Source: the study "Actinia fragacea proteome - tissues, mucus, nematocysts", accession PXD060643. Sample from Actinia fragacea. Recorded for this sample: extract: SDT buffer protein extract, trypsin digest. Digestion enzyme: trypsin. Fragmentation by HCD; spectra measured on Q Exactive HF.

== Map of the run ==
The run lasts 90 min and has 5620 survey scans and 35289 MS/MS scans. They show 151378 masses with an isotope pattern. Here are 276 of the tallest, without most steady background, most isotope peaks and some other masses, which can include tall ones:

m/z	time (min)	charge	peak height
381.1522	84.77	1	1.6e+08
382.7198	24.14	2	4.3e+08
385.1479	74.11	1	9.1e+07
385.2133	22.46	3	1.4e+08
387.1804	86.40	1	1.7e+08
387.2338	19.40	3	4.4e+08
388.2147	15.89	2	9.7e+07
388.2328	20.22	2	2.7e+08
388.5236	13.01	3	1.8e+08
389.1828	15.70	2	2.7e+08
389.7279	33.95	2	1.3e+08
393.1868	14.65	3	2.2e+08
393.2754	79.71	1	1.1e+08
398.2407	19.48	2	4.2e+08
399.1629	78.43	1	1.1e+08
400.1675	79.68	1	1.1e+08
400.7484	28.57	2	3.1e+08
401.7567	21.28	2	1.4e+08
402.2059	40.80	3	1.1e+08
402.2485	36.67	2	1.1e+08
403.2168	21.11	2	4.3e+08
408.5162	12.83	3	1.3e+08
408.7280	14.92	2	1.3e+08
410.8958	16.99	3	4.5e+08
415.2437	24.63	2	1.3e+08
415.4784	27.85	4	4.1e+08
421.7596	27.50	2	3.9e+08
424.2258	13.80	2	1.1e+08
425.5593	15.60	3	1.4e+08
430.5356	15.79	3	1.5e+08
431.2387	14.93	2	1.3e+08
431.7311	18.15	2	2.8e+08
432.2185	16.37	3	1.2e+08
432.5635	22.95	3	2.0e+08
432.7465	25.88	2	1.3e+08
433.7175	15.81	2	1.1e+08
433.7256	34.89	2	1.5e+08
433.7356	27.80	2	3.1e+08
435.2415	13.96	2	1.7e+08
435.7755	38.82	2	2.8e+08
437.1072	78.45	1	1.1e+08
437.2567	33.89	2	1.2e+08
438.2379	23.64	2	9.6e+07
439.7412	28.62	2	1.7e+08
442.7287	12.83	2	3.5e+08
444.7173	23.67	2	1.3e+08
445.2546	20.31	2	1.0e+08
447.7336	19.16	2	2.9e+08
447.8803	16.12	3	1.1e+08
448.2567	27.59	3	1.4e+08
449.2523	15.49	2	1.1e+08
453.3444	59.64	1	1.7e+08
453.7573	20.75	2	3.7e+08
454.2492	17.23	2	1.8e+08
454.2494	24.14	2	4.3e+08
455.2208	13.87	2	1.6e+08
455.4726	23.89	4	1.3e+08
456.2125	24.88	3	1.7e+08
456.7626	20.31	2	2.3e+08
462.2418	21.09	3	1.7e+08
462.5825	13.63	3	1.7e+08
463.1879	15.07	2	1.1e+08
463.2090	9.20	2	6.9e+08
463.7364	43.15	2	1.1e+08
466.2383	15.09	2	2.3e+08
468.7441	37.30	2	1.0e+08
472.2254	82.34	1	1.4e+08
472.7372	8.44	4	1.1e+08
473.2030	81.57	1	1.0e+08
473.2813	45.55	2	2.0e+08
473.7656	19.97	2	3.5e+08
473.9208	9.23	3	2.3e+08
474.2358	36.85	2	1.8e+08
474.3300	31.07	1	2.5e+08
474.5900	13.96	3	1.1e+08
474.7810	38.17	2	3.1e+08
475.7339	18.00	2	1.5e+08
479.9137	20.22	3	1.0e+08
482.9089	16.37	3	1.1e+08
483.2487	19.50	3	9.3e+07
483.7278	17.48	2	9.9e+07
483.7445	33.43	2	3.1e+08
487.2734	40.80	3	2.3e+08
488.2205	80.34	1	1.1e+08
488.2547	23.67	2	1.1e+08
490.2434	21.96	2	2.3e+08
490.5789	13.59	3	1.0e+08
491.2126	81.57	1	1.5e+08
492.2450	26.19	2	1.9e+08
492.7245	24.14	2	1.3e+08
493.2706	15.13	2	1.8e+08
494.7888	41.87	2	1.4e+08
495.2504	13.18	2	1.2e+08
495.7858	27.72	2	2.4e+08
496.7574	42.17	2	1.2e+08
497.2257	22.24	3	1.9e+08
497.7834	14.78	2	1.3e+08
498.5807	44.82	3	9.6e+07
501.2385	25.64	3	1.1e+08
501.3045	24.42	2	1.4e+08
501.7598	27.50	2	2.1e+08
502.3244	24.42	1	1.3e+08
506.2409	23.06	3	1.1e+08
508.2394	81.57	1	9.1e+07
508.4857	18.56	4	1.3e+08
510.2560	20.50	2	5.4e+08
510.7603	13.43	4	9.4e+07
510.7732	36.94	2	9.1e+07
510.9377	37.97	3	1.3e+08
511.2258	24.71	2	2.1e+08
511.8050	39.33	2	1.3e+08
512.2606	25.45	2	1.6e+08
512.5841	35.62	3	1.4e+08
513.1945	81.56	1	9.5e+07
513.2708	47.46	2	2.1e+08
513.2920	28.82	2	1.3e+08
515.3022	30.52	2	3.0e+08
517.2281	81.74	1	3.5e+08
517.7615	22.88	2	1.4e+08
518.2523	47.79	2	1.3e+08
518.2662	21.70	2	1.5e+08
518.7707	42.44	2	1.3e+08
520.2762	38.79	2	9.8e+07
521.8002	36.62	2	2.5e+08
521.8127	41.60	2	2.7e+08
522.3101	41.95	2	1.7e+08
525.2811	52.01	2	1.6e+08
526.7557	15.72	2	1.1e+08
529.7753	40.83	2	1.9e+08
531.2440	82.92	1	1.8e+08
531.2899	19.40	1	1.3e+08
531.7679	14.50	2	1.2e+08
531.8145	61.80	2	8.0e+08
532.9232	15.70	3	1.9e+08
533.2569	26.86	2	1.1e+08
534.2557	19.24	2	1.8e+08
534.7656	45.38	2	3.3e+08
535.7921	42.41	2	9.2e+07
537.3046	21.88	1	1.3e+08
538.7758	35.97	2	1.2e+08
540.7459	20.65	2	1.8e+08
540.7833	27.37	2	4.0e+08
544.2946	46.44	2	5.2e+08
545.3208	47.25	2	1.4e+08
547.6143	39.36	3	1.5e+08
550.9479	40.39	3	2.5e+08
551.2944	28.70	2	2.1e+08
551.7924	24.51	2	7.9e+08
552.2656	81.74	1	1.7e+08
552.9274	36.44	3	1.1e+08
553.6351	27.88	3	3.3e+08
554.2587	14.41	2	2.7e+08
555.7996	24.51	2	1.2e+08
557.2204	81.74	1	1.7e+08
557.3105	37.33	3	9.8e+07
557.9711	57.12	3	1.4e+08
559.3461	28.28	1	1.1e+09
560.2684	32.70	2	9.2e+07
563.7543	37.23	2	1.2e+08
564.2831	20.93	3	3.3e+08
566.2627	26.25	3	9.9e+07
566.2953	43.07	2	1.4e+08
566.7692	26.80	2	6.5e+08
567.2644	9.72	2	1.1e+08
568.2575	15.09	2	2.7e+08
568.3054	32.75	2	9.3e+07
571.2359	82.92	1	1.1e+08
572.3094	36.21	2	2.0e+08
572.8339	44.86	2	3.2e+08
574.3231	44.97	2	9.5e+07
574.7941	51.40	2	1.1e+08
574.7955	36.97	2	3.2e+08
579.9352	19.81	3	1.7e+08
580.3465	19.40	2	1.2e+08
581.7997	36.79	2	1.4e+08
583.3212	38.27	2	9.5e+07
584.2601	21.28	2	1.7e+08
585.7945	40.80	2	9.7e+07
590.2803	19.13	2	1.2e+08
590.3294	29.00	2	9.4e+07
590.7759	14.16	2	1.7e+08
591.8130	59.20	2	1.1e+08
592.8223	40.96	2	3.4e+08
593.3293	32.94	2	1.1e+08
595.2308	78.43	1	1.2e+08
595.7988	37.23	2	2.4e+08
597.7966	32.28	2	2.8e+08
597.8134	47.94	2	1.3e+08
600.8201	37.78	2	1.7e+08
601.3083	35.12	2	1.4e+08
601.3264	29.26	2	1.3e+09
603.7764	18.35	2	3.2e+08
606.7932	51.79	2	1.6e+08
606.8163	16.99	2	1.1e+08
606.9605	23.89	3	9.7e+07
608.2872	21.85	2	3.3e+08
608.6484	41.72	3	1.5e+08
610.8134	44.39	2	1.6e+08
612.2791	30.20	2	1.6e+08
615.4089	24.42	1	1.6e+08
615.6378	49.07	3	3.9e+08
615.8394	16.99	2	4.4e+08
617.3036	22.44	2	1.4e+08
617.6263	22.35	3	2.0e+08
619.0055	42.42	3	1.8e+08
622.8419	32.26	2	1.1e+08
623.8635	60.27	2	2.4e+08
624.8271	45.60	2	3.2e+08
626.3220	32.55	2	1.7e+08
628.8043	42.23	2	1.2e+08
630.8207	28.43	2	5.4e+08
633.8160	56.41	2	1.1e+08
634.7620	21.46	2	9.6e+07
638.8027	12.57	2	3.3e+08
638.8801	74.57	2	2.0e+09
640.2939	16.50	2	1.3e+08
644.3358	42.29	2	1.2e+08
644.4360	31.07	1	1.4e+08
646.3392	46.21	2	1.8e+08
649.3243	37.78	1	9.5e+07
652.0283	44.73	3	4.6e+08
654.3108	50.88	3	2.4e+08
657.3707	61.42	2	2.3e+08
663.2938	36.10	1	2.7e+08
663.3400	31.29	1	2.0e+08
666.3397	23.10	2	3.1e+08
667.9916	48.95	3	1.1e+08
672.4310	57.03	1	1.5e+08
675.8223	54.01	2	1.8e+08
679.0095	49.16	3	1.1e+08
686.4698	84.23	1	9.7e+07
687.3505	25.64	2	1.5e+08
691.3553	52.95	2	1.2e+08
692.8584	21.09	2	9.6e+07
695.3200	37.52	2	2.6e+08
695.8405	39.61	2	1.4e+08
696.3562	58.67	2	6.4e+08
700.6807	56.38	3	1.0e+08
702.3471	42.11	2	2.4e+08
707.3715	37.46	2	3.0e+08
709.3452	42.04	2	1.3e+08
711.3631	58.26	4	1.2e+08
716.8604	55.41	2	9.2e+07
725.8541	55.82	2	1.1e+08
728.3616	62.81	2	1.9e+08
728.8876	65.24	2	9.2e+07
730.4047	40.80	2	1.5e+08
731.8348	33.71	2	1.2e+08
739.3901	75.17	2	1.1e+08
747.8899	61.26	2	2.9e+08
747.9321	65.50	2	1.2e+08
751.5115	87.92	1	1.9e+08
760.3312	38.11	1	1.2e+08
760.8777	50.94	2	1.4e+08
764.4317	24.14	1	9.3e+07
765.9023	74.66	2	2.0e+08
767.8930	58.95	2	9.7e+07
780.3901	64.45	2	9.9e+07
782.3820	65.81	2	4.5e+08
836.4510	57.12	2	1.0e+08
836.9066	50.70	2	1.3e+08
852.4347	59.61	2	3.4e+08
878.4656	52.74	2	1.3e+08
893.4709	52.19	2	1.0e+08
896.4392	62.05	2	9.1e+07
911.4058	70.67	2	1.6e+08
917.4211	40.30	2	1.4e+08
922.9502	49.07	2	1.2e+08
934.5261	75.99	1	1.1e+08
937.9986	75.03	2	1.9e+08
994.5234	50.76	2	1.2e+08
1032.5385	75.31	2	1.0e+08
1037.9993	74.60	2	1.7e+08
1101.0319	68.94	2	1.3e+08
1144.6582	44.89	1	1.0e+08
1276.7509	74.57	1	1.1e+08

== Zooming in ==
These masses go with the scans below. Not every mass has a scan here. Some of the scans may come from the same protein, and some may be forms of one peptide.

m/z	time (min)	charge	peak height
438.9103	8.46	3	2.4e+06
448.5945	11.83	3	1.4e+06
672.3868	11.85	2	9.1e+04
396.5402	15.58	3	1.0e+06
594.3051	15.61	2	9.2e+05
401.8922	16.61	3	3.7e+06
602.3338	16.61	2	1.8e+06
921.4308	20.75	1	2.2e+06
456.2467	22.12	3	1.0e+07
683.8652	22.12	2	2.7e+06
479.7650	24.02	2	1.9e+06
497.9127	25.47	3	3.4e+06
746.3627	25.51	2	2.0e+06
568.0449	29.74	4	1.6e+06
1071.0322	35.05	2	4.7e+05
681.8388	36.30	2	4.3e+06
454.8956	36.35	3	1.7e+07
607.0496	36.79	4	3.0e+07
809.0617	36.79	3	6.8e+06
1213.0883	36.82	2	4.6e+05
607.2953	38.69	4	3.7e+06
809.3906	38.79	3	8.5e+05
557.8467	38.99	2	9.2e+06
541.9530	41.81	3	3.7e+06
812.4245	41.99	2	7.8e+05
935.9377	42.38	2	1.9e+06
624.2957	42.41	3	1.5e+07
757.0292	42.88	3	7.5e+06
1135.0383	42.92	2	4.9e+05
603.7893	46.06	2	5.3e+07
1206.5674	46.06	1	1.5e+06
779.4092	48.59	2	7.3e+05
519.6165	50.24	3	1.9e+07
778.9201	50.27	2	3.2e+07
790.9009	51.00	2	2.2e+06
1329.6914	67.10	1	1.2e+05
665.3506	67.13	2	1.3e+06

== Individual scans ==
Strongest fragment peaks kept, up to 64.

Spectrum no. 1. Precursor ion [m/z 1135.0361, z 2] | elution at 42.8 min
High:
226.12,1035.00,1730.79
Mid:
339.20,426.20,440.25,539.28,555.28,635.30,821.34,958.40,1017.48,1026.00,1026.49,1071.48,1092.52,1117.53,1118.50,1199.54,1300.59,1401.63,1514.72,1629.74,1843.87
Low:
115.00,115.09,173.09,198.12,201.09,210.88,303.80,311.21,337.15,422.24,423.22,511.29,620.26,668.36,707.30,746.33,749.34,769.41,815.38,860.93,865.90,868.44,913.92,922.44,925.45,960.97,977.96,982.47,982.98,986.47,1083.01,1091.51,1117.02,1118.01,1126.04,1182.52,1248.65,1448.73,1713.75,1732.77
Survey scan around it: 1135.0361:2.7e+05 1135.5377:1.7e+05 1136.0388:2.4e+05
Peaks accounted for:
ion	m/z
y18++	1035.00
int(PQ)	226.12
y15	1730.79
y8	958.40
y12	1401.63
y18-NH3++	1026.49
y7	821.34
int(PQI)	339.20
y11	1300.59
y13	1514.72
y9	1071.48
int(PQITD)	555.28
y18-H2O++	1026.00
y14	1629.74
y10	1199.54
y16	1843.87
b4	426.20
int(PQIT)	440.25
b5	539.28
y6	707.30
p-H2O++	1126.04
y16++	922.44
b8	868.44
y15++	865.90
b2	201.09
int(PQ-CO)	198.12
int(PQITDL)	668.36
b13	1448.73
y15-NH3	1713.75
a5	511.29
y10-NH3	1182.52
y13-NH3++	749.34
a2	173.09
y17++	986.47
b17++	960.97
y17-NH3++	977.96
y14++	815.38
y16-NH3++	913.92
y5	620.26
Top candidate: AEPQITDLTTQLHNSRDENS, probability 0.99
Protein: Major antigen-like (LOC116302485, A0A6P8ILG1, Actinia tenebrosa)

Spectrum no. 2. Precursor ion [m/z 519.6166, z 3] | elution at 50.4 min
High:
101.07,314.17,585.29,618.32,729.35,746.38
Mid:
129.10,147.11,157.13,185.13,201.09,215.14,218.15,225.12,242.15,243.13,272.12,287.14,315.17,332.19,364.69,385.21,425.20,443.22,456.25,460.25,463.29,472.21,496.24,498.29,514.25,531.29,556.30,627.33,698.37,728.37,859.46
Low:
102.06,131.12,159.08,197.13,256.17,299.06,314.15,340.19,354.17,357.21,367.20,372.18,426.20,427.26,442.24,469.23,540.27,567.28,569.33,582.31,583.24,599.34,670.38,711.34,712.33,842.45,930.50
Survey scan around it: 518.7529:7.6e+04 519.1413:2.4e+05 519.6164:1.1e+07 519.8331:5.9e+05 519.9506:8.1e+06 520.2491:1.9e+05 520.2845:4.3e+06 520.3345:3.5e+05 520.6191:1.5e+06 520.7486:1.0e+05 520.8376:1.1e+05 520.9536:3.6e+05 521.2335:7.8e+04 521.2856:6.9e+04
Peaks accounted for:
ion	m/z
y6	618.32
y7-NH3	729.35
b3	314.17
y7	746.38
imm Q	101.07
b2	185.13
a2	157.13
y5	531.29
b6	627.33
b7	698.37
y3	332.19
y7-H2O++	364.69
int(AE)	201.09
int(LEAA)	385.21
y4	460.25
int(EL)	243.13
y7-H2O	728.37
y8	859.46
int(EAA)	272.12
int(EL-CO)	215.14
int(LQ)	242.15
y1	147.11
y1-H2O	129.10
y3-NH3	315.17
b5	556.30
y2	218.15
int(EL-H2O)	225.12
int(QSA)	287.14
b4	427.26
y9	930.50
y4-H2O	442.24
int(ELE-H2O)	354.17
int(AAL)	256.17
a7	670.38
int(AQN)	314.15
imm E	102.06
int(ELE)	372.18
int(SA)	159.08
a6	599.34
Top candidate: IAELEAALQSAQNAK, probability 0.99
Protein: Major antigen-like (LOC116302485, A0A6P8ILG1, Actinia tenebrosa)

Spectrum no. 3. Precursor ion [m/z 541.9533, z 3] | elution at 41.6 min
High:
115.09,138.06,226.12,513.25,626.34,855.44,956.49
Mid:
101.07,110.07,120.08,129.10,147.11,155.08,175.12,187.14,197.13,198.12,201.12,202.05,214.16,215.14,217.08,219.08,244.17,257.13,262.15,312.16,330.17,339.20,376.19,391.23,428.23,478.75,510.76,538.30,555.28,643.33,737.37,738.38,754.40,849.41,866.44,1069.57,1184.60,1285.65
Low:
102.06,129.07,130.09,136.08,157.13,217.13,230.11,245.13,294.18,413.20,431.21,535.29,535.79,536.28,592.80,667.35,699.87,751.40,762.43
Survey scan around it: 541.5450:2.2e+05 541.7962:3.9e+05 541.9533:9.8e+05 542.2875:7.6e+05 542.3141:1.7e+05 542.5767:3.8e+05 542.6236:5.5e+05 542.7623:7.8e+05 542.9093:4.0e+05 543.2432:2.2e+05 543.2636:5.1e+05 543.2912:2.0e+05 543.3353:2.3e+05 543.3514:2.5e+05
Peaks accounted for:
ion	m/z
b2	226.12
y4	513.25
y5	626.34
y7	855.44
y8	956.49
y3	376.19
y6	754.40
a2	198.12
int(ITD)	330.17
imm Q	101.07
b5	555.28
int(IT-H2O)	197.13
imm H	110.07
y11++	643.33
b3	339.20
int(IT)	215.14
int(TD)	217.08
int(ITD-H2O)	312.16
int(IT-CO)	187.14
y1	175.12
y8++	478.75
y4++	257.13
y10	1184.60
y11	1285.65
y2	262.15
y7++	428.23
y6-NH3	737.37
y9	1069.57
y10++	592.80
y9++ 13C	535.79
y12++	699.87
y9++	535.29
p-NH3+++	536.28
b7-H2O	751.40
int(TDLT)	431.21
int(TQ)	230.11
Top candidate: PQITDLTTQLHNSR, probability 0.99
Protein: Major antigen-like (LOC116302485, A0A6P8ILG1, Actinia tenebrosa)

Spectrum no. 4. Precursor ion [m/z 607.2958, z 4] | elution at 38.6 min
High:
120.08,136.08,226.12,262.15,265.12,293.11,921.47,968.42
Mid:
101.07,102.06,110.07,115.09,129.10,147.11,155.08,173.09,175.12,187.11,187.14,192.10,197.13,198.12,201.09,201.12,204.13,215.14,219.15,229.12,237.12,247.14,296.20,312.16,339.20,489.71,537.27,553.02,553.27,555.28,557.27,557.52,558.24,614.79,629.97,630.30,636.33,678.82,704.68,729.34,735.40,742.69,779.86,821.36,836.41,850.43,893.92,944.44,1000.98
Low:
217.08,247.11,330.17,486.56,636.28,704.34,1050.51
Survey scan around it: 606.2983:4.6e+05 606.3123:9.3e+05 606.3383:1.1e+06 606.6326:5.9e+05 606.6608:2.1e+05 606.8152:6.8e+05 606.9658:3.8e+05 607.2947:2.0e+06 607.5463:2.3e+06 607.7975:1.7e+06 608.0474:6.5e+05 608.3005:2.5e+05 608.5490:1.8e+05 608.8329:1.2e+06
Compared with scan 1, this peptide measures about 157.10 Da heavier. Recurring here: scan 1's b2. Shifted by that mass, divided by the ion's charge: that scan's y14++ to 893.92 (y15++ here), y15++ to 944.44 (y16++ here), y16++ to 1000.98 (y17++ here).
Peaks accounted for:
ion	m/z
y2	262.15
a2	173.09
y19++++ 13C	557.52
y19++++	557.27
y12++	729.34
y16++	944.44
b2	201.09
y13++	779.86
y9++	558.24
y10++	614.79
y15++	893.92
int(PQI)	339.20
y17++	1000.98
y11++	678.82
imm E	102.06
y14++	836.41
int(ITD-H2O)	312.16
int(PQITD)	555.28
y16+++ 13C	630.30
imm Q	101.07
imm H	110.07
b8-H2O	850.43
y1	175.12
y16+++	629.97
y8++	489.71
y19+++	742.69
y12+++	486.56
int(ITD)	330.17
Top candidate: AEPQITDLTTQLHNSRDEN(deam)SR, probability 0.90 / AEPQITDLTTQLHN(deam)SRDENSR, probability 0.05
The peaks do not settle the modification site.
Protein: Major antigen-like (LOC116302485, A0A6P8ILG1, Actinia tenebrosa)

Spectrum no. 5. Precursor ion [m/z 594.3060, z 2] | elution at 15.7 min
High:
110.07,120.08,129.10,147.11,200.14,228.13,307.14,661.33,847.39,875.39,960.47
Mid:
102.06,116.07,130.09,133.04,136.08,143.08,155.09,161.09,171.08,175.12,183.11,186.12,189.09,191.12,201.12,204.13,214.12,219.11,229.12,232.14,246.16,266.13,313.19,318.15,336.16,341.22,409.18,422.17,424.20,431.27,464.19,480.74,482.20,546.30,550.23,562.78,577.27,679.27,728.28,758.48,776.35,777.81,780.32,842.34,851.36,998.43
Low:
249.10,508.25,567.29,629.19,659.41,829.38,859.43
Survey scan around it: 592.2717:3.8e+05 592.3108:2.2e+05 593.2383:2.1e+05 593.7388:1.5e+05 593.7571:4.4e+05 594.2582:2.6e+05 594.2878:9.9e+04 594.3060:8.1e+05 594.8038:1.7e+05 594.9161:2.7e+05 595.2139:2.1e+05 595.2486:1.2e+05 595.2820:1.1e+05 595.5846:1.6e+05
Peaks accounted for:
ion	m/z
a2	200.14
y7	847.39
b2	228.13
y8	960.47
y5	661.33
b3	341.22
y6	776.35
y4	546.30
y3	431.27
y1	175.12
y8++	480.74
y7++	424.20
y7-H2O	829.38
Top candidate: NLLADN(deam)DKQR, probability 0.99
Protein: Major antigen-like (LOC116302485, A0A6P8ILG1, Actinia tenebrosa)

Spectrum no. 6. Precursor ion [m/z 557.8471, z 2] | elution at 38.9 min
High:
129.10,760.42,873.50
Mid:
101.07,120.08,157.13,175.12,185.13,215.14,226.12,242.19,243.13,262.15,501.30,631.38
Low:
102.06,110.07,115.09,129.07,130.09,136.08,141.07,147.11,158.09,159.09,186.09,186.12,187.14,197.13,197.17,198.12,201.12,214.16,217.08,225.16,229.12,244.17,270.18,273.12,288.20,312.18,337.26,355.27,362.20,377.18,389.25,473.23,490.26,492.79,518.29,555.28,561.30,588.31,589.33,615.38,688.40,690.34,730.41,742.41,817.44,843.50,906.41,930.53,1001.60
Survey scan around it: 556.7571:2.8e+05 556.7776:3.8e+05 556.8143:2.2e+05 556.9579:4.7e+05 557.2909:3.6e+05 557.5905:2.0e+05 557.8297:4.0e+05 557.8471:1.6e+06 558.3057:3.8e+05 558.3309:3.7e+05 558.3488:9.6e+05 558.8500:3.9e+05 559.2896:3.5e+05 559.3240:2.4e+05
Peaks accounted for:
ion	m/z
y7	873.50
y6	760.42
b2	242.19
y5	631.38
y1	175.12
y8++	501.30
y2	288.20
b3	355.27
imm E	102.06
y4	518.29
y1-NH3	158.09
y3	389.25
y6-H2O	742.41
b2-NH3	225.16
b3-H2O	337.26
y8	1001.60
y8-NH3++	492.79
Top candidate: LKIEIETLR, probability 0.99
Protein: Major antigen-like (LOC116302485, A0A6P8ILG1, Actinia tenebrosa)
Probable co-eluting peptide: ALLEVVQTGGK, 2+, precursor 557.83. Ions: y1 147.11, b2 185.13, y4 362.20, y5 490.26, y6 589.33, y7 688.40, y8 817.44, y9 930.53

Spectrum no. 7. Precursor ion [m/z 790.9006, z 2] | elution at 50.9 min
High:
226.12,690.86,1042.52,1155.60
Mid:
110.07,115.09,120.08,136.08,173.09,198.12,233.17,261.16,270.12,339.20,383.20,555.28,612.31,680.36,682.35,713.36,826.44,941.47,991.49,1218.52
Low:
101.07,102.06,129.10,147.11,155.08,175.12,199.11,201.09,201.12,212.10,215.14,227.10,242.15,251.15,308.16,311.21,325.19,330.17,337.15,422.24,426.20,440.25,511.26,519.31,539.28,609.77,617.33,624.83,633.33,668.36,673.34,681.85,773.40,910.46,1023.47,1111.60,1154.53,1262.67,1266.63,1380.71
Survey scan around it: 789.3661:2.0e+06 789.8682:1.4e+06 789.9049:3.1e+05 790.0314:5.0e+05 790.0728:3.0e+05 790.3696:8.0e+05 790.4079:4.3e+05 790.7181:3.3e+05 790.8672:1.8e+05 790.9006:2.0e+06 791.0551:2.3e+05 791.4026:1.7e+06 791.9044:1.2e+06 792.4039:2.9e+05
Compared with scan 1, this peptide measures about 688.27 Da lighter. Recurring here: that scan's b2, b4 and b5. Shifted by that mass: that scan's y8 to 270.12 (y2 here), y9 to 383.20 (y3 here), y10 to 511.26 (y4 here), y11 to 612.31 (y5 here), y12 to 713.36 (y6 here).
Peaks accounted for:
ion	m/z
int(PQ)	226.12
y9	1042.52
y12++	690.86
y10	1155.60
int(PQI)	339.20
y2	270.12
y6	713.36
imm H	110.07
y8	941.47
int(PQ-CO)	198.12
y12-NH3++	682.35
y7	826.44
a2	173.09
y5	612.31
int(PQITD)	555.28
y3	383.20
b2	201.09
b4	426.20
int(PQIT)	440.25
y12	1380.71
int(EP-CO)	199.11
y4	511.26
y11-H2O++	633.33
int(EP)	227.10
imm E	102.06
int(PQITDL)	668.36
b5	539.28
int(IT)	215.14
y12-H2O++	681.85
y11-NH3	1266.63
imm Q	101.07
int(ITD)	330.17
int(LH)	251.15
int(QI)	242.15
Top candidate: AEPQITDLTTQLHN, probability 0.99
Protein: Major antigen-like (LOC116302485, A0A6P8ILG1, Actinia tenebrosa)

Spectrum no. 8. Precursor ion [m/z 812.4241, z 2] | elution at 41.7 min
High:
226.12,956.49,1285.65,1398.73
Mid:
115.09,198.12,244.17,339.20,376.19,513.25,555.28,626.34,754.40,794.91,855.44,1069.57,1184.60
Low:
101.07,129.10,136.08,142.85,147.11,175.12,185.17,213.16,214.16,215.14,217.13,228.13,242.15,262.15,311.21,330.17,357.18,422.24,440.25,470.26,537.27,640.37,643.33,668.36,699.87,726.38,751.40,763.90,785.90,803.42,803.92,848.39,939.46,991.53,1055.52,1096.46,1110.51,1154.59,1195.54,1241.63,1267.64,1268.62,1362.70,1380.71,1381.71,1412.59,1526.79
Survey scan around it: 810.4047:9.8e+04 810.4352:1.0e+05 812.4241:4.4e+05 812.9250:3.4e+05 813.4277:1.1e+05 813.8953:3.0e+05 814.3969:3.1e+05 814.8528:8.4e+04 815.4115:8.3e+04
The same neutral mass as scan 3, in a different charge state and at about the same time. Recurring here: that scan's y6, y7, y8, y9, y10, y11, y11++ and y12++.
Peaks accounted for:
ion	m/z
b2	226.12
y11	1285.65
y12	1398.73
y8	956.49
y9	1069.57
y10	1184.60
b3	339.20
y7	855.44
y4	513.25
b5	555.28
a2	198.12
y5	626.34
y3	376.19
y6	754.40
p-NH3++	803.92
b4	440.25
y12++	699.87
y2	262.15
p-H2O++	803.42
y12-NH3	1381.71
b5-H2O	537.27
y1	175.12
y11-NH3	1268.62
b4-H2O	422.24
y13++	763.90
y11-H2O	1267.64
int(QI-CO)	214.16
b6	668.36
a6	640.37
a3	311.21
y12-H2O	1380.71
int(ITD)	330.17
y11++	643.33
y13	1526.79
y8-NH3	939.46
b7-H2O	751.40
b12	1362.70
int(QI)	242.15
imm Q	101.07
int(IT)	215.14
Top candidate: PQITDLTTQLHNSR, probability 0.99
Protein: Major antigen-like (LOC116302485, A0A6P8ILG1, Actinia tenebrosa)

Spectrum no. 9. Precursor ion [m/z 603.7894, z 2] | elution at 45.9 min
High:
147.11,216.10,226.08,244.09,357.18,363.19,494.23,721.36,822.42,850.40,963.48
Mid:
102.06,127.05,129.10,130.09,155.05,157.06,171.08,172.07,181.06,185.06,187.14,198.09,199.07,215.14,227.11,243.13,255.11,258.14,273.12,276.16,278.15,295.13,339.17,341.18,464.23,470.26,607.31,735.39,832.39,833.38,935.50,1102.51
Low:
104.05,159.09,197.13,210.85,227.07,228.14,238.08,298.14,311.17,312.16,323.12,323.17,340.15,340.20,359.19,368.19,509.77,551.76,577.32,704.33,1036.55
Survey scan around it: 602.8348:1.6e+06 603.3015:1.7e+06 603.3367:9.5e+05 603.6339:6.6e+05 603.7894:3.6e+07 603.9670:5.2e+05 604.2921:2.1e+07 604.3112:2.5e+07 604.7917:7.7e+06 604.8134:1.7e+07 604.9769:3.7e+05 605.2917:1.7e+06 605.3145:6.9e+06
Peaks accounted for:
ion	m/z
b2	244.09
a2	216.10
y7	850.40
y8	963.48
y3	363.19
b3	357.18
y4	494.23
y6	721.36
b2-H2O	226.08
y1	147.11
imm E	102.06
y7-H2O	832.39
y5	607.31
y1-H2O	129.10
int(EL-CO)	215.14
int(EL)	243.13
y1-NH3	130.09
b3-H2O	339.17
y2	276.16
y7-NH3	833.38
y2-H2O	258.14
int(LENL)	470.26
b3-NH3	340.15
b2-NH3	227.07
int(NL)	228.14
imm M	104.05
y6-NH3	704.33
Top candidate: NELENLMSEK, probability 0.99
Protein: Major antigen-like (LOC116302485, A0A6P8ILG1, Actinia tenebrosa)

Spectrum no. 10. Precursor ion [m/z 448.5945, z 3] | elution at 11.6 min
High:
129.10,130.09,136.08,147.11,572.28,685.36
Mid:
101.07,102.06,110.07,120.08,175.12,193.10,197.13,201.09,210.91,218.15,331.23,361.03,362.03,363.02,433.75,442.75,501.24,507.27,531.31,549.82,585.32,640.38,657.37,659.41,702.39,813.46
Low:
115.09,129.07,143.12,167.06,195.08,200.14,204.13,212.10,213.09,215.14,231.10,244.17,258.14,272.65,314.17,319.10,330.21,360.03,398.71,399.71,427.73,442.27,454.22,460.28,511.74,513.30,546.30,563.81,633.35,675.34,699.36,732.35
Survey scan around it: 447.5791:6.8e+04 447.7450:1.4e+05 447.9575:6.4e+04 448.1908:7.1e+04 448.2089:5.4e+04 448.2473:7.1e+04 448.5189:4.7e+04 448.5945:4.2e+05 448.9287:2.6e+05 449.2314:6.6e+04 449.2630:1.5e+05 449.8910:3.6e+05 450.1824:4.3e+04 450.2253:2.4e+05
Peaks accounted for:
ion	m/z
y1-H2O	129.10
b6	685.36
y1	147.11
y1-NH3	130.09
b5	572.28
y5	531.31
b4	501.24
a6	657.37
y6	659.41
b9++	507.27
y2	218.15
b8++	442.75
b8-H2O++	433.75
imm E	102.06
b7	813.46
y3	331.23
int(EAL)	314.17
y6++	330.21
y4-H2O	442.27
b10++	563.81
y5-H2O	513.30
y4	460.28
y2-H2O	200.14
Top candidate: TRNEALKAEIAK, probability 0.99
Protein: Major antigen-like (LOC116302485, A0A6P8ILG1, Actinia tenebrosa)

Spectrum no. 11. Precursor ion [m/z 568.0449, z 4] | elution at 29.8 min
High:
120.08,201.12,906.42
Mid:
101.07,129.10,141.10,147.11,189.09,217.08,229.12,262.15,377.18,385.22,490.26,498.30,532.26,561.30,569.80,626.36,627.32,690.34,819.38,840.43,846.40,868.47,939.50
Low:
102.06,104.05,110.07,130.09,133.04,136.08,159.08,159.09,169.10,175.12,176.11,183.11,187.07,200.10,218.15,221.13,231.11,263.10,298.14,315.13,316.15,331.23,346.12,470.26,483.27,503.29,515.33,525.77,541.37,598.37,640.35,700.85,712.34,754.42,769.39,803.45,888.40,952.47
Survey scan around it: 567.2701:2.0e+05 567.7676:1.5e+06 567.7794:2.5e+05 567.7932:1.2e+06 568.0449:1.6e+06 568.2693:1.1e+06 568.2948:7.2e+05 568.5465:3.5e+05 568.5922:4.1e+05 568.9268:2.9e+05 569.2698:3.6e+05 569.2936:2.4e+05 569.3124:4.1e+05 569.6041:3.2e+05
Peaks accounted for:
ion	m/z
imm F	120.08
b5	626.36
imm Q	101.07
y1	147.11
y1-H2O	129.10
y7	840.43
b4	498.30
y10++	569.80
b7	868.47
b3	385.22
y11++	627.32
y8	939.50
b6	754.42
y5	640.35
y8++	470.26
y6	769.39
y9-NH3++	525.77
y12++	700.85
y1-NH3	130.09
imm E	102.06
y4	503.29
imm H	110.07
a5	598.37
int(DAQ)	315.13
Top candidate: LRDLQQNFDAQVAEHAERK with an M+1 precursor, probability 0.99
Protein: Major antigen-like (LOC116302485, A0A6P8ILG1, Actinia tenebrosa)

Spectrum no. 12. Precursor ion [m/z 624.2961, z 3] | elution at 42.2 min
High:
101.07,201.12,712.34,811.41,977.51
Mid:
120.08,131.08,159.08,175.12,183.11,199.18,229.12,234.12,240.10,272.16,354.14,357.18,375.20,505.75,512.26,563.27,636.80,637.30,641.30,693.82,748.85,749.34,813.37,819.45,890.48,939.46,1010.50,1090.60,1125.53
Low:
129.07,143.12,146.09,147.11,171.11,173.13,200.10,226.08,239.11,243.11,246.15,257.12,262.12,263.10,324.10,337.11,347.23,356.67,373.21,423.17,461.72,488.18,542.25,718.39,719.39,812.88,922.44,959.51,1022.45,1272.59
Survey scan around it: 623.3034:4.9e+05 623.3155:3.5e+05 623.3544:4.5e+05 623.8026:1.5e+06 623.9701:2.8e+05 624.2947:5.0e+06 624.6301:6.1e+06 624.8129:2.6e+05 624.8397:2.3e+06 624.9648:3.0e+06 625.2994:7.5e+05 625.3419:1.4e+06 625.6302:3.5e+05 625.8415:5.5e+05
Peaks accounted for:
ion	m/z
a2	201.12
y6	712.34
imm Q	101.07
y7	811.41
imm F	120.08
y4	512.26
b2	229.12
y9	1010.50
y5	641.30
y10	1125.53
y8	939.46
y13-NH3++	749.34
y10++	563.27
y1	175.12
y9++	505.75
b3	357.18
y3	375.20
int(NF-CO)	234.12
y14-NH3++	813.37
b13++	748.85
y11++ 13C	637.30
y11++	636.80
y12++	693.82
y8-NH3++	461.72
int(FD)	263.10
int(NF)	262.12
int(VA-CO)	143.12
int(QN)	243.11
y6++	356.67
int(AQ)	200.10
int(QQ)	257.12
y11	1272.59
y14-H2O++	812.88
y8-NH3	922.44
int(VA)	171.11
Top candidate: DLQQNFDAQVAEHAER, probability 0.99
Protein: Major antigen-like (LOC116302485, A0A6P8ILG1, Actinia tenebrosa)
Probable co-eluting peptide: SALSATEELSIK, 2+, precursor 624.84. Ions: y1 147.11, b2 159.08, b3 272.16, y3 347.23, y6 718.39, y7 819.45, y8 890.48, y9 977.51, y10 1090.60

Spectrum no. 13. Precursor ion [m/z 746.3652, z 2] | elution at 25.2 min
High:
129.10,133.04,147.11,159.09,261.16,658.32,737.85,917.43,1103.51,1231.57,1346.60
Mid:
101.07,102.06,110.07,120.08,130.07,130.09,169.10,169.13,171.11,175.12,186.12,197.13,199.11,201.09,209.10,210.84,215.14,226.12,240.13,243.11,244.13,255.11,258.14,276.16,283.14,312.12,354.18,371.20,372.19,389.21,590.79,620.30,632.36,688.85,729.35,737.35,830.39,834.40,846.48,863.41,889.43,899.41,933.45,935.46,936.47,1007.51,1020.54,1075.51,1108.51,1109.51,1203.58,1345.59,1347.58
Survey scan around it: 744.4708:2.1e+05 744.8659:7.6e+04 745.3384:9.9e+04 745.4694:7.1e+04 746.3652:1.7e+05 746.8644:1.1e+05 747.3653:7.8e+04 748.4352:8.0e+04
Peaks accounted for:
ion	m/z
y1-H2O	129.10
y1	147.11
y2	261.16
b9	917.43
b10	1103.51
imm W	159.09
b6	658.32
b11	1231.57
p-NH3++	737.85
y12++	688.85
a10	1075.51
y1-NH3	130.09
y11-NH3	1203.58
b8	830.39
imm Q	101.07
b12	1345.59
b7	729.35
b9-H2O	899.41
y3-NH3	372.19
y2-NH3	244.13
p-H2O++	737.35
y7	834.40
y3	389.21
y3-H2O	371.20
b2-NH3	255.11
int(QN)	243.11
a9	889.43
Top candidate: DRLASDATSWQNK, probability 0.99
Protein: Major antigen-like (LOC116302485, A0A6P8ILG1, Actinia tenebrosa)

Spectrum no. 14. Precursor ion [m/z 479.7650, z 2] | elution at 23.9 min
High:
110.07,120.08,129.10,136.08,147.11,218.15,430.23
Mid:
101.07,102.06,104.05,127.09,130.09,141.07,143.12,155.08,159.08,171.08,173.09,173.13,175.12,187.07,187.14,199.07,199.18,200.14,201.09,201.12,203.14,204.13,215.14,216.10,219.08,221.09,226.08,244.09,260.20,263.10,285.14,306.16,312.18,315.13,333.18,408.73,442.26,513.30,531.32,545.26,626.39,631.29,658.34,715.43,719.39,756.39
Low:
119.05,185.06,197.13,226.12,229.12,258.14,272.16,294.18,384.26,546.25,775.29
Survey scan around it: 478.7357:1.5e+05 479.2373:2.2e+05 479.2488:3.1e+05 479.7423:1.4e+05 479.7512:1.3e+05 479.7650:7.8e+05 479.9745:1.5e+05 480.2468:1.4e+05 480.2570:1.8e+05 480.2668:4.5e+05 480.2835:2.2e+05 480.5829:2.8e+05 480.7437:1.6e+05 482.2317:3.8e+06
Peaks accounted for:
ion	m/z
a2	216.10
b2	244.09
imm E	102.06
b3	315.13
b7	756.39
y5-H2O	513.30
y6-H2O	626.39
b2-H2O	226.08
y5	531.32
y7	715.43
y2	203.14
Top candidate: NEALKAEIA, probability 0.25
Protein: Major antigen-like (LOC116302485, A0A6P8ILG1, Actinia tenebrosa), if the peptide is right

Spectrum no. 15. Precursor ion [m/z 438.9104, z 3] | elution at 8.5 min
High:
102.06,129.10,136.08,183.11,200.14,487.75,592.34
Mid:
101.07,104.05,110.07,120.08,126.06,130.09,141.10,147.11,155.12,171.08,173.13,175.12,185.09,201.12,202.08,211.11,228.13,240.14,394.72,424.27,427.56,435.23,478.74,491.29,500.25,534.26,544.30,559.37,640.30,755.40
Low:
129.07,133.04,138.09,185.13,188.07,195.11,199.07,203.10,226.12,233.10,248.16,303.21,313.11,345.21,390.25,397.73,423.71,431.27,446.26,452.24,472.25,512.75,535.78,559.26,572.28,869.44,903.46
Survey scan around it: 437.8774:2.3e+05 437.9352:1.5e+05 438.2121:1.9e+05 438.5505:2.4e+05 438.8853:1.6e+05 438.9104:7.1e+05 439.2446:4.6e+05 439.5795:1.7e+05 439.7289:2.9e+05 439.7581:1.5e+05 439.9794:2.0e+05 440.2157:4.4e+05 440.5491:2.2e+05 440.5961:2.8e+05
Against scan 5, this peptide measures about 127.11 Da heavier. Shared peaks include scan 5's b2. Moved by the same mass, divided by the ion's charge: scan 5's y6 to 903.46 (y7 here), y7++ to 487.75 (y8++ here), y8++ to 544.30 (y9++ here).
Peaks accounted for:
ion	m/z
y1-H2O	129.10
a2	200.14
y8++	487.75
y9++	544.30
y1	147.11
y1-NH3	130.09
y8-H2O++	478.74
y6++	394.72
b2-NH3	211.11
imm Q	101.07
y4	559.37
b2	228.13
y3	431.27
y7	903.46
y7++	452.24
y2	303.21
y9-NH3++	535.78
Top candidate: NLLADNDKQRK, probability 0.99
Protein: Major antigen-like (LOC116302485, A0A6P8ILG1, Actinia tenebrosa)

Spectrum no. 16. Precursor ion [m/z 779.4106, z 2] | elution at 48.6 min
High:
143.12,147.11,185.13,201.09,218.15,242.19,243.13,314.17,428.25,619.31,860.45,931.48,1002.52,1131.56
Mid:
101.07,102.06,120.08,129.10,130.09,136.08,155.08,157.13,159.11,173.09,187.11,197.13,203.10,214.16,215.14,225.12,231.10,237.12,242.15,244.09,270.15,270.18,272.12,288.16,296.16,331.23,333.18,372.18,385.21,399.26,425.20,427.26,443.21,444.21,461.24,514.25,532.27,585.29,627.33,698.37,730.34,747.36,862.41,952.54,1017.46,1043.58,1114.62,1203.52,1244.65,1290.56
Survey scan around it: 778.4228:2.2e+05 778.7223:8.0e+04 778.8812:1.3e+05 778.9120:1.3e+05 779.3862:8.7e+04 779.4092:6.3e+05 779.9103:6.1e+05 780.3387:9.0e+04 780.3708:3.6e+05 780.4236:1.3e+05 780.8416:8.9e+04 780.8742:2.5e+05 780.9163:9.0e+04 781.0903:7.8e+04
Compared with scan 2, the neutral mass is about 0.98 Da heavier. Recurring here: that scan's b2, b3, b4, b6, b7, y1 and y2. Shifted by that mass: scan 2's y3 to 333.18, y4 to 461.24, y5 to 532.27, y6 to 619.31, y7 to 747.36.
Peaks accounted for:
ion	m/z
b3	314.17
b2	185.13
y10	1002.52
int(AE)	201.09
y8	860.45
y9	931.48
y11	1131.56
int(EL)	243.13
y2	218.15
y6	619.31
y1	147.11
y1-H2O	129.10
int(AELE)	443.21
y3	333.18
a2	157.13
imm E	102.06
y7	747.36
y12	1244.65
int(EL-CO)	215.14
int(LQ)	242.15
int(AE-CO)	173.09
y5	532.27
y7-NH3	730.34
y1-NH3	130.09
int(LEAA)	385.21
y4	461.24
b7	698.37
b4	427.26
int(EAA)	272.12
imm Q	101.07
int(EL-H2O)	225.12
b3-H2O	296.16
int(QN(deam))	244.09
int(ELE)	372.18
y4-NH3	444.21
a4	399.26
int(LQ-CO)	214.16
b6	627.33
Top candidate: IAELEAALQSAQN(deam)AK, probability 0.99
Protein: Major antigen-like (LOC116302485, A0A6P8ILG1, Actinia tenebrosa)

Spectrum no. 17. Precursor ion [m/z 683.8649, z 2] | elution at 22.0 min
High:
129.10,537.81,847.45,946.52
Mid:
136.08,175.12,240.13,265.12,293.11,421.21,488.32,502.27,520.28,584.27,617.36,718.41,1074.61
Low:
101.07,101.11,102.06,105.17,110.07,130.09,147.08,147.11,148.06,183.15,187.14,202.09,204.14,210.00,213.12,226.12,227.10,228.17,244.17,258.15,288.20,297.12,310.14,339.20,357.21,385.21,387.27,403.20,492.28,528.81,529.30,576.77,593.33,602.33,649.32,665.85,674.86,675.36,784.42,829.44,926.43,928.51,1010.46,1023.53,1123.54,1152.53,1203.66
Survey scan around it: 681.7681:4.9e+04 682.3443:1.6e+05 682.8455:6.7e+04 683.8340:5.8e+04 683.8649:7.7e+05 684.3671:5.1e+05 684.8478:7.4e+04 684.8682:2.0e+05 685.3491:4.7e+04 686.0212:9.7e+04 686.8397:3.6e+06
Peaks accounted for:
ion	m/z
y7	847.45
y8	946.52
y9++	537.81
y6	718.41
a2	265.12
y9	1074.61
b4	520.28
imm Y	136.08
b2	293.11
int(EK-H2O)	240.13
y1	175.12
y4	488.32
b3	421.21
y5	617.36
b4-H2O	502.27
y10++	602.33
y9-NH3++	529.30
y7-H2O	829.44
y10-H2O++	593.33
int(EKV)	357.21
b5	649.32
int(EK)	258.15
p-H2O++ 13C	675.36
p-H2O++	674.86
int(KV)	228.17
y9-H2O++	528.81
y2	288.20
a4	492.28
imm E	102.06
y10	1203.66
b3-H2O	403.20
y3	387.27
int(EKV-H2O)	339.20
imm K	101.11
y8-H2O	928.51
Top candidate: YEKVETETVIR, probability 0.99
Protein: Major antigen-like (LOC116302485, A0A6P8ILG1, Actinia tenebrosa)

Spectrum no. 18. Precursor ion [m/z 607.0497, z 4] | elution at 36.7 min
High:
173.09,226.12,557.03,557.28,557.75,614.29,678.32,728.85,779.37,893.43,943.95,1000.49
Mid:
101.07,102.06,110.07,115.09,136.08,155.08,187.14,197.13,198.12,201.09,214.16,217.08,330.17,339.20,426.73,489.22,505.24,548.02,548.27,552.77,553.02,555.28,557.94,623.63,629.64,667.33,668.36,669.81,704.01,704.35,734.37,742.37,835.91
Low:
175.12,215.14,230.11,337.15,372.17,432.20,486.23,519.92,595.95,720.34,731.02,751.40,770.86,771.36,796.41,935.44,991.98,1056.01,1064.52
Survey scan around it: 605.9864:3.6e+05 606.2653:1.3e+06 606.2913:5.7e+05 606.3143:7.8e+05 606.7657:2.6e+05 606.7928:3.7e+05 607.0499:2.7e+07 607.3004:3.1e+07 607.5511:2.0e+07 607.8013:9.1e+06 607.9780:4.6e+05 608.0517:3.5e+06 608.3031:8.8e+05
Against scan 4, this peptide measures about 0.98 Da lighter. The peaks in common include scan 4's b2 and y1. Shifted by that mass, divided by the ion's charge: scan 4's y8++ to 489.22, y9++ to 557.75, y10++ to 614.29, y11++ to 678.32, y12++ to 728.85.
Peaks accounted for:
ion	m/z
int(PQ)	226.12
y19++++ 13C	557.28
y19++++	557.03
y16++	943.95
y12++	728.85
y13++	779.37
a2	173.09
y10++	614.29
y9++	557.75
y15++	893.43
y17++	1000.49
y11++	678.32
y14++	835.91
b2	201.09
int(PQITD)	555.28
y16+++	629.64
int(PQ-CO)	198.12
int(PQI)	339.20
imm E	102.06
y19+++	742.37
y17+++	667.33
y8++	489.22
y11-NH3++	669.81
y4	505.24
int(IT-CO)	187.14
int(ITD)	330.17
imm H	110.07
int(PQITDL)	668.36
int(IT-H2O)	197.13
imm Q	101.07
int(TD)	217.08
y13+++	519.92
y15+++	595.95
y18++	1064.52
y16-NH3++	935.44
int(IT)	215.14
y1	175.12
y18-NH3++	1056.01
y12+++	486.23
y17-NH3++	991.98
y9+++	372.17
y13-NH3++ 13C	771.36
int(TQ)	230.11
y13-NH3++	770.86
y12-NH3++	720.34
y7++	432.20
Top candidate: AEPQITDLTTQLHNSRDENSR, probability 0.99
Protein: Major antigen-like (LOC116302485, A0A6P8ILG1, Actinia tenebrosa)

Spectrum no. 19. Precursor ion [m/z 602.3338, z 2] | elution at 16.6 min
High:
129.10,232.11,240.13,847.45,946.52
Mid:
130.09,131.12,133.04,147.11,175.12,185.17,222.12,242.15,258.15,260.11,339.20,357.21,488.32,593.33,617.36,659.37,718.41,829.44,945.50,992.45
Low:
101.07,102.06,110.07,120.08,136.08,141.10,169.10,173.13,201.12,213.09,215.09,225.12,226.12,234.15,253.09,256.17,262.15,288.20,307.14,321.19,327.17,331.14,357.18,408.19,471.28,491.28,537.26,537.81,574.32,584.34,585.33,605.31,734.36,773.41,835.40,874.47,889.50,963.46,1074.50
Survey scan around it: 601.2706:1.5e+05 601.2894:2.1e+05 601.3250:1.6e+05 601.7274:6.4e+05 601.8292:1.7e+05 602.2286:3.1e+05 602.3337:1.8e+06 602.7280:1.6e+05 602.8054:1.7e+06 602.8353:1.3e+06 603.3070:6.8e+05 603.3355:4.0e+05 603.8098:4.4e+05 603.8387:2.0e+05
Against scan 17, this peptide measures about 163.06 Da lighter. Recurring here: scan 17's y1, y2, y4, y5, y6, y7, y8 and y9++. Shifted by that mass: that scan's b3 to 258.15 (b2 here), b4 to 357.21 (b3 here).
Peaks accounted for:
ion	m/z
y8	946.52
b2-H2O	240.13
y7	847.45
y6	718.41
b3	357.21
y1	175.12
b3-H2O	339.20
b2	258.15
y5	617.36
y4	488.32
p-H2O++	593.33
y7-H2O	829.44
y9++	537.81
a1	102.06
y2	288.20
Top candidate: EKVETETVIR, probability 0.99
Protein: Major antigen-like (LOC116302485, A0A6P8ILG1, Actinia tenebrosa)

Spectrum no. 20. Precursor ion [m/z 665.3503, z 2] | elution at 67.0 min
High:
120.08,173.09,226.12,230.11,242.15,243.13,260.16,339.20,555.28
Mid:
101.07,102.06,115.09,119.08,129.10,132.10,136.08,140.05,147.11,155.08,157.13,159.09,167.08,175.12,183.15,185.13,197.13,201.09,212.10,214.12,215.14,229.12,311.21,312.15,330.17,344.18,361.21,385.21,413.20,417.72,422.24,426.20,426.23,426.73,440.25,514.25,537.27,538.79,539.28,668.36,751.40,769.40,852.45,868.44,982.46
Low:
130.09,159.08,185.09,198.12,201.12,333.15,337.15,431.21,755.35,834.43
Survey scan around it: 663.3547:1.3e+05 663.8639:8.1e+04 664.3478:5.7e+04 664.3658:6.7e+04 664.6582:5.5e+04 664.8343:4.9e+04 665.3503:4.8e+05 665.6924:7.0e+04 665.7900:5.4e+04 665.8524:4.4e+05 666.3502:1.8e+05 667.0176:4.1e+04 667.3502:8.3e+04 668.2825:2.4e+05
Compared with scan 7, the neutral mass is about 251.10 Da lighter. Recurring here: that scan's b2, b4 and b5. Moved by the same mass: scan 7's y3 to 132.10 (y1 here), y4 to 260.16 (y2 here), y5 to 361.21 (y3 here).
Peaks accounted for:
ion	m/z
y2-H2O	242.15
int(PQI)	339.20
int(PQITD)	555.28
y2-NH3	243.13
a2	173.09
y2	260.16
b2	201.09
imm Q	101.07
int(PQITDL)	668.36
b5	539.28
y1	132.10
y3-NH3	344.18
int(PQIT)	440.25
y3	361.21
b4	426.20
imm E	102.06
int(ITD)	330.17
b8	868.44
int(ITD-H2O)	312.15
int(TDLT)	431.21
b7	755.35
Top candidate: AEPQITDLTTQL, probability 0.99
Protein: Major antigen-like (LOC116302485, A0A6P8ILG1, Actinia tenebrosa)

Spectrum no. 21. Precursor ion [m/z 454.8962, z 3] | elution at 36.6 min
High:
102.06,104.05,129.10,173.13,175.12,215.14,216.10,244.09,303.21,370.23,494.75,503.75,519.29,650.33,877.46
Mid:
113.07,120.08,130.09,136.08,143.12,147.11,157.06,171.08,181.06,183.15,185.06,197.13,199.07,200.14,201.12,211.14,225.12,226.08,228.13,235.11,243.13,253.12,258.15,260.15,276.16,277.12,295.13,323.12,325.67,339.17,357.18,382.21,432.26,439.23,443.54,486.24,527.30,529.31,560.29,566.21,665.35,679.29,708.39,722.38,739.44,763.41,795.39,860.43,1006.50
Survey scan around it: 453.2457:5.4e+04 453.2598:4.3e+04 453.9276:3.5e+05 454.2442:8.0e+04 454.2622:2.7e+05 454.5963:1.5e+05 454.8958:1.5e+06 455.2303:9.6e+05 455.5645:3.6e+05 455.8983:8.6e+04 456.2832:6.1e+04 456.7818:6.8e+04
Against scan 9, the neutral mass is about 156.10 Da heavier. Shared peaks include that scan's b2 and b3. Moved by the same mass: scan 9's y1 to 303.21 (y2 here), y2 to 432.26 (y3 here), y3 to 519.29 (y4 here), y4 to 650.33 (y5 here), y5 to 763.41 (y6 here).
Peaks accounted for:
ion	m/z
y4	519.29
y5	650.33
int(EL-CO)	215.14
y8-H2O++	494.75
b2	244.09
imm E	102.06
a2	216.10
y2	303.21
imm M	104.05
y8++	503.75
y7	877.46
y1	175.12
int(EL)	243.13
b3	357.18
b2-H2O	226.08
y6	763.41
y7++	439.23
int(NL-CO)	200.14
int(EL-H2O)	225.12
y5++	325.67
y9++	560.29
b3-H2O	339.17
y3	432.26
int(EK)	258.15
y6++	382.21
y8	1006.50
y4++	260.15
int(NL)	228.13
y7-NH3	860.43
Top candidate: NELENLMSEKR, probability 0.99
Protein: Major antigen-like (LOC116302485, A0A6P8ILG1, Actinia tenebrosa)

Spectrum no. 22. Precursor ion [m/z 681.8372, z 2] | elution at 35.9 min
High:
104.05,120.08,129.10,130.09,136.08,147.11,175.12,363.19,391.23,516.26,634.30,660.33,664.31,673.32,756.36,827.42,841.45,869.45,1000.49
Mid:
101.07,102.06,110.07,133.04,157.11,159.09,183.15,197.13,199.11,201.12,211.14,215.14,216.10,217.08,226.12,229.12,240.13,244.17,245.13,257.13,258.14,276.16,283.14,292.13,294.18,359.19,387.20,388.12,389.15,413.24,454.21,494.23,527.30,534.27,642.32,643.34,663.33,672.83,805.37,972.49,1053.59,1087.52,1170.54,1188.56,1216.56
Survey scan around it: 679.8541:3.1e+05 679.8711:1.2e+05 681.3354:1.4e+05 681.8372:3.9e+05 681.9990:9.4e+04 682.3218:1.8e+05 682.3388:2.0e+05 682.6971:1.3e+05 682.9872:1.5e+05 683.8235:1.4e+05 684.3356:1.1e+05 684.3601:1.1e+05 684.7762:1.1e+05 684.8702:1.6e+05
Against scan 9, this peptide measures about 156.10 Da heavier. Recurring here: scan 9's y1, y2, y3 and y4.
Peaks accounted for:
ion	m/z
y1-H2O	129.10
y1	147.11
b7	869.45
a7	841.45
b8	1000.49
y3	363.19
b6	756.36
imm M	104.05
p-NH3++	673.32
y1-NH3	130.09
b10	1216.56
b9	1087.52
a8	972.49
imm E	102.06
y2-H2O	258.14
y2	276.16
y10-H2O	1188.56
y4	494.23
p-H2O++	672.83
b5	642.32
Top candidate: RNELENLMSEK, probability 0.99
Protein: Major antigen-like (LOC116302485, A0A6P8ILG1, Actinia tenebrosa)

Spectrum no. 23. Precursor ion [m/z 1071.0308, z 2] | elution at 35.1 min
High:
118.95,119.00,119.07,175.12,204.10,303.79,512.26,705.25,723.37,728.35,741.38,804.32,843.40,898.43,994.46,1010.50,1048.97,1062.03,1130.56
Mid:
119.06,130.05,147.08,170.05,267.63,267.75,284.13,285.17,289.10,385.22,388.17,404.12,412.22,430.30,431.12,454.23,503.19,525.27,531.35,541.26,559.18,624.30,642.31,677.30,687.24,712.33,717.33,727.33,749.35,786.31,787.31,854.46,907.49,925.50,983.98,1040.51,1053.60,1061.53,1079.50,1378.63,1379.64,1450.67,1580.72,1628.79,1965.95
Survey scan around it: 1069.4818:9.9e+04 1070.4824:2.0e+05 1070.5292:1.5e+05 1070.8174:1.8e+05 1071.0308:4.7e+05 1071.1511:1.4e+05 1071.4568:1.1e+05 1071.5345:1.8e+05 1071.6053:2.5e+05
Peaks accounted for:
ion	m/z
b9	1130.56
p-H2O++ 13C	1062.03
y9	1010.50
b13-H2O++	741.38
y1	175.12
y4	512.26
b17	1965.95
b3	385.22
y6	712.33
p-H2O++	1061.53
Top candidate: LRDLQQNFDAQVAEHAER with an M+1 precursor, probability 0.70
Protein: Major antigen-like (LOC116302485, A0A6P8ILG1, Actinia tenebrosa), if the peptide is right

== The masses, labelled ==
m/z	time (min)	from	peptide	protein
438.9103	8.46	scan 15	NLLADNDKQRK	Major antigen-like (A0A6P8ILG1)
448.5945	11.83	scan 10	TRNEALKAEIAK	Major antigen-like (A0A6P8ILG1)
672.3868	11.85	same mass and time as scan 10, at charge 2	TRNEALKAEIAK	Major antigen-like (A0A6P8ILG1)
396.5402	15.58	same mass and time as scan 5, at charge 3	NLLADN(deam)DKQR	Major antigen-like (A0A6P8ILG1)
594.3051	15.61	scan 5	NLLADN(deam)DKQR	Major antigen-like (A0A6P8ILG1)
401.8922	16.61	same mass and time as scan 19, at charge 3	EKVETETVIR	Major antigen-like (A0A6P8ILG1)
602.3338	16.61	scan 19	EKVETETVIR	Major antigen-like (A0A6P8ILG1)
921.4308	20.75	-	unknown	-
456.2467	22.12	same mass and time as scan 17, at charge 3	YEKVETETVIR	Major antigen-like (A0A6P8ILG1)
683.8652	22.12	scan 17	YEKVETETVIR	Major antigen-like (A0A6P8ILG1)
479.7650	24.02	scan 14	NEALKAEIA (only a guess)	Major antigen-like (A0A6P8ILG1), if the peptide is right
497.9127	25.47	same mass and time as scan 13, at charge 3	DRLASDATSWQNK	Major antigen-like (A0A6P8ILG1)
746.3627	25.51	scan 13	DRLASDATSWQNK	Major antigen-like (A0A6P8ILG1)
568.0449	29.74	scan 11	LRDLQQNFDAQVAEHAERK with an M+1 precursor	Major antigen-like (A0A6P8ILG1)
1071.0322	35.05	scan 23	LRDLQQNFDAQVAEHAER with an M+1 precursor (uncertain)	Major antigen-like (A0A6P8ILG1), if the peptide is right
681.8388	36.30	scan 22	RNELENLMSEK	Major antigen-like (A0A6P8ILG1)
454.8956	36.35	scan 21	NELENLMSEKR	Major antigen-like (A0A6P8ILG1)
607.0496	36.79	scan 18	AEPQITDLTTQLHNSRDENSR	Major antigen-like (A0A6P8ILG1)
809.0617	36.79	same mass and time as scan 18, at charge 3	AEPQITDLTTQLHNSRDENSR	Major antigen-like (A0A6P8ILG1)
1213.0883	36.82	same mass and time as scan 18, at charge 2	AEPQITDLTTQLHNSRDENSR	Major antigen-like (A0A6P8ILG1)
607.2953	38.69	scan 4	AEPQITDLTTQLHNSRDEN(deam)SR (site uncertain)	Major antigen-like (A0A6P8ILG1)
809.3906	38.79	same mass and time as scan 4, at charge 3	AEPQITDLTTQLHNSRDEN(deam)SR (site uncertain)	Major antigen-like (A0A6P8ILG1)
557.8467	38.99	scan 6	LKIEIETLR	Major antigen-like (A0A6P8ILG1)
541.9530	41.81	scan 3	PQITDLTTQLHNSR	Major antigen-like (A0A6P8ILG1)
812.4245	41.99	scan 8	PQITDLTTQLHNSR	Major antigen-like (A0A6P8ILG1)
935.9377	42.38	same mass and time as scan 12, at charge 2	DLQQNFDAQVAEHAER	Major antigen-like (A0A6P8ILG1)
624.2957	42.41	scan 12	DLQQNFDAQVAEHAER	Major antigen-like (A0A6P8ILG1)
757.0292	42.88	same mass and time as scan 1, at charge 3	AEPQITDLTTQLHNSRDENS	Major antigen-like (A0A6P8ILG1)
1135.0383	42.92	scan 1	AEPQITDLTTQLHNSRDENS	Major antigen-like (A0A6P8ILG1)
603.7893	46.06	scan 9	NELENLMSEK	Major antigen-like (A0A6P8ILG1)
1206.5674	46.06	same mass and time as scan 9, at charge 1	NELENLMSEK	Major antigen-like (A0A6P8ILG1)
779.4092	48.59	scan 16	IAELEAALQSAQN(deam)AK	Major antigen-like (A0A6P8ILG1)
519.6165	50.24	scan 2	IAELEAALQSAQNAK	Major antigen-like (A0A6P8ILG1)
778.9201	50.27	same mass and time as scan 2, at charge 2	IAELEAALQSAQNAK	Major antigen-like (A0A6P8ILG1)
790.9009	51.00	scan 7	AEPQITDLTTQLHN	Major antigen-like (A0A6P8ILG1)
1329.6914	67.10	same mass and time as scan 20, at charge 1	AEPQITDLTTQL	Major antigen-like (A0A6P8ILG1)
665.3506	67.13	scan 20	AEPQITDLTTQL	Major antigen-like (A0A6P8ILG1)

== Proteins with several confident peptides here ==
- Scans 1, 2, 3, 4, 5, 6, 7, 8, 9, 10, 11, 12, 13, 15, 16, 17, 18, 19, 20, 21 and 22: 18 peptides of Major antigen-like (LOC116302485, A0A6P8ILG1, Actinia tenebrosa). These scans cover residues 2206-2220, 2260-2271, 2276-2294, 2306-2316, 2322-2333, 2342-2371, 2381-2391 and 2420-2432 of its 2835 residues. Scans 14 and 23 may belong here too.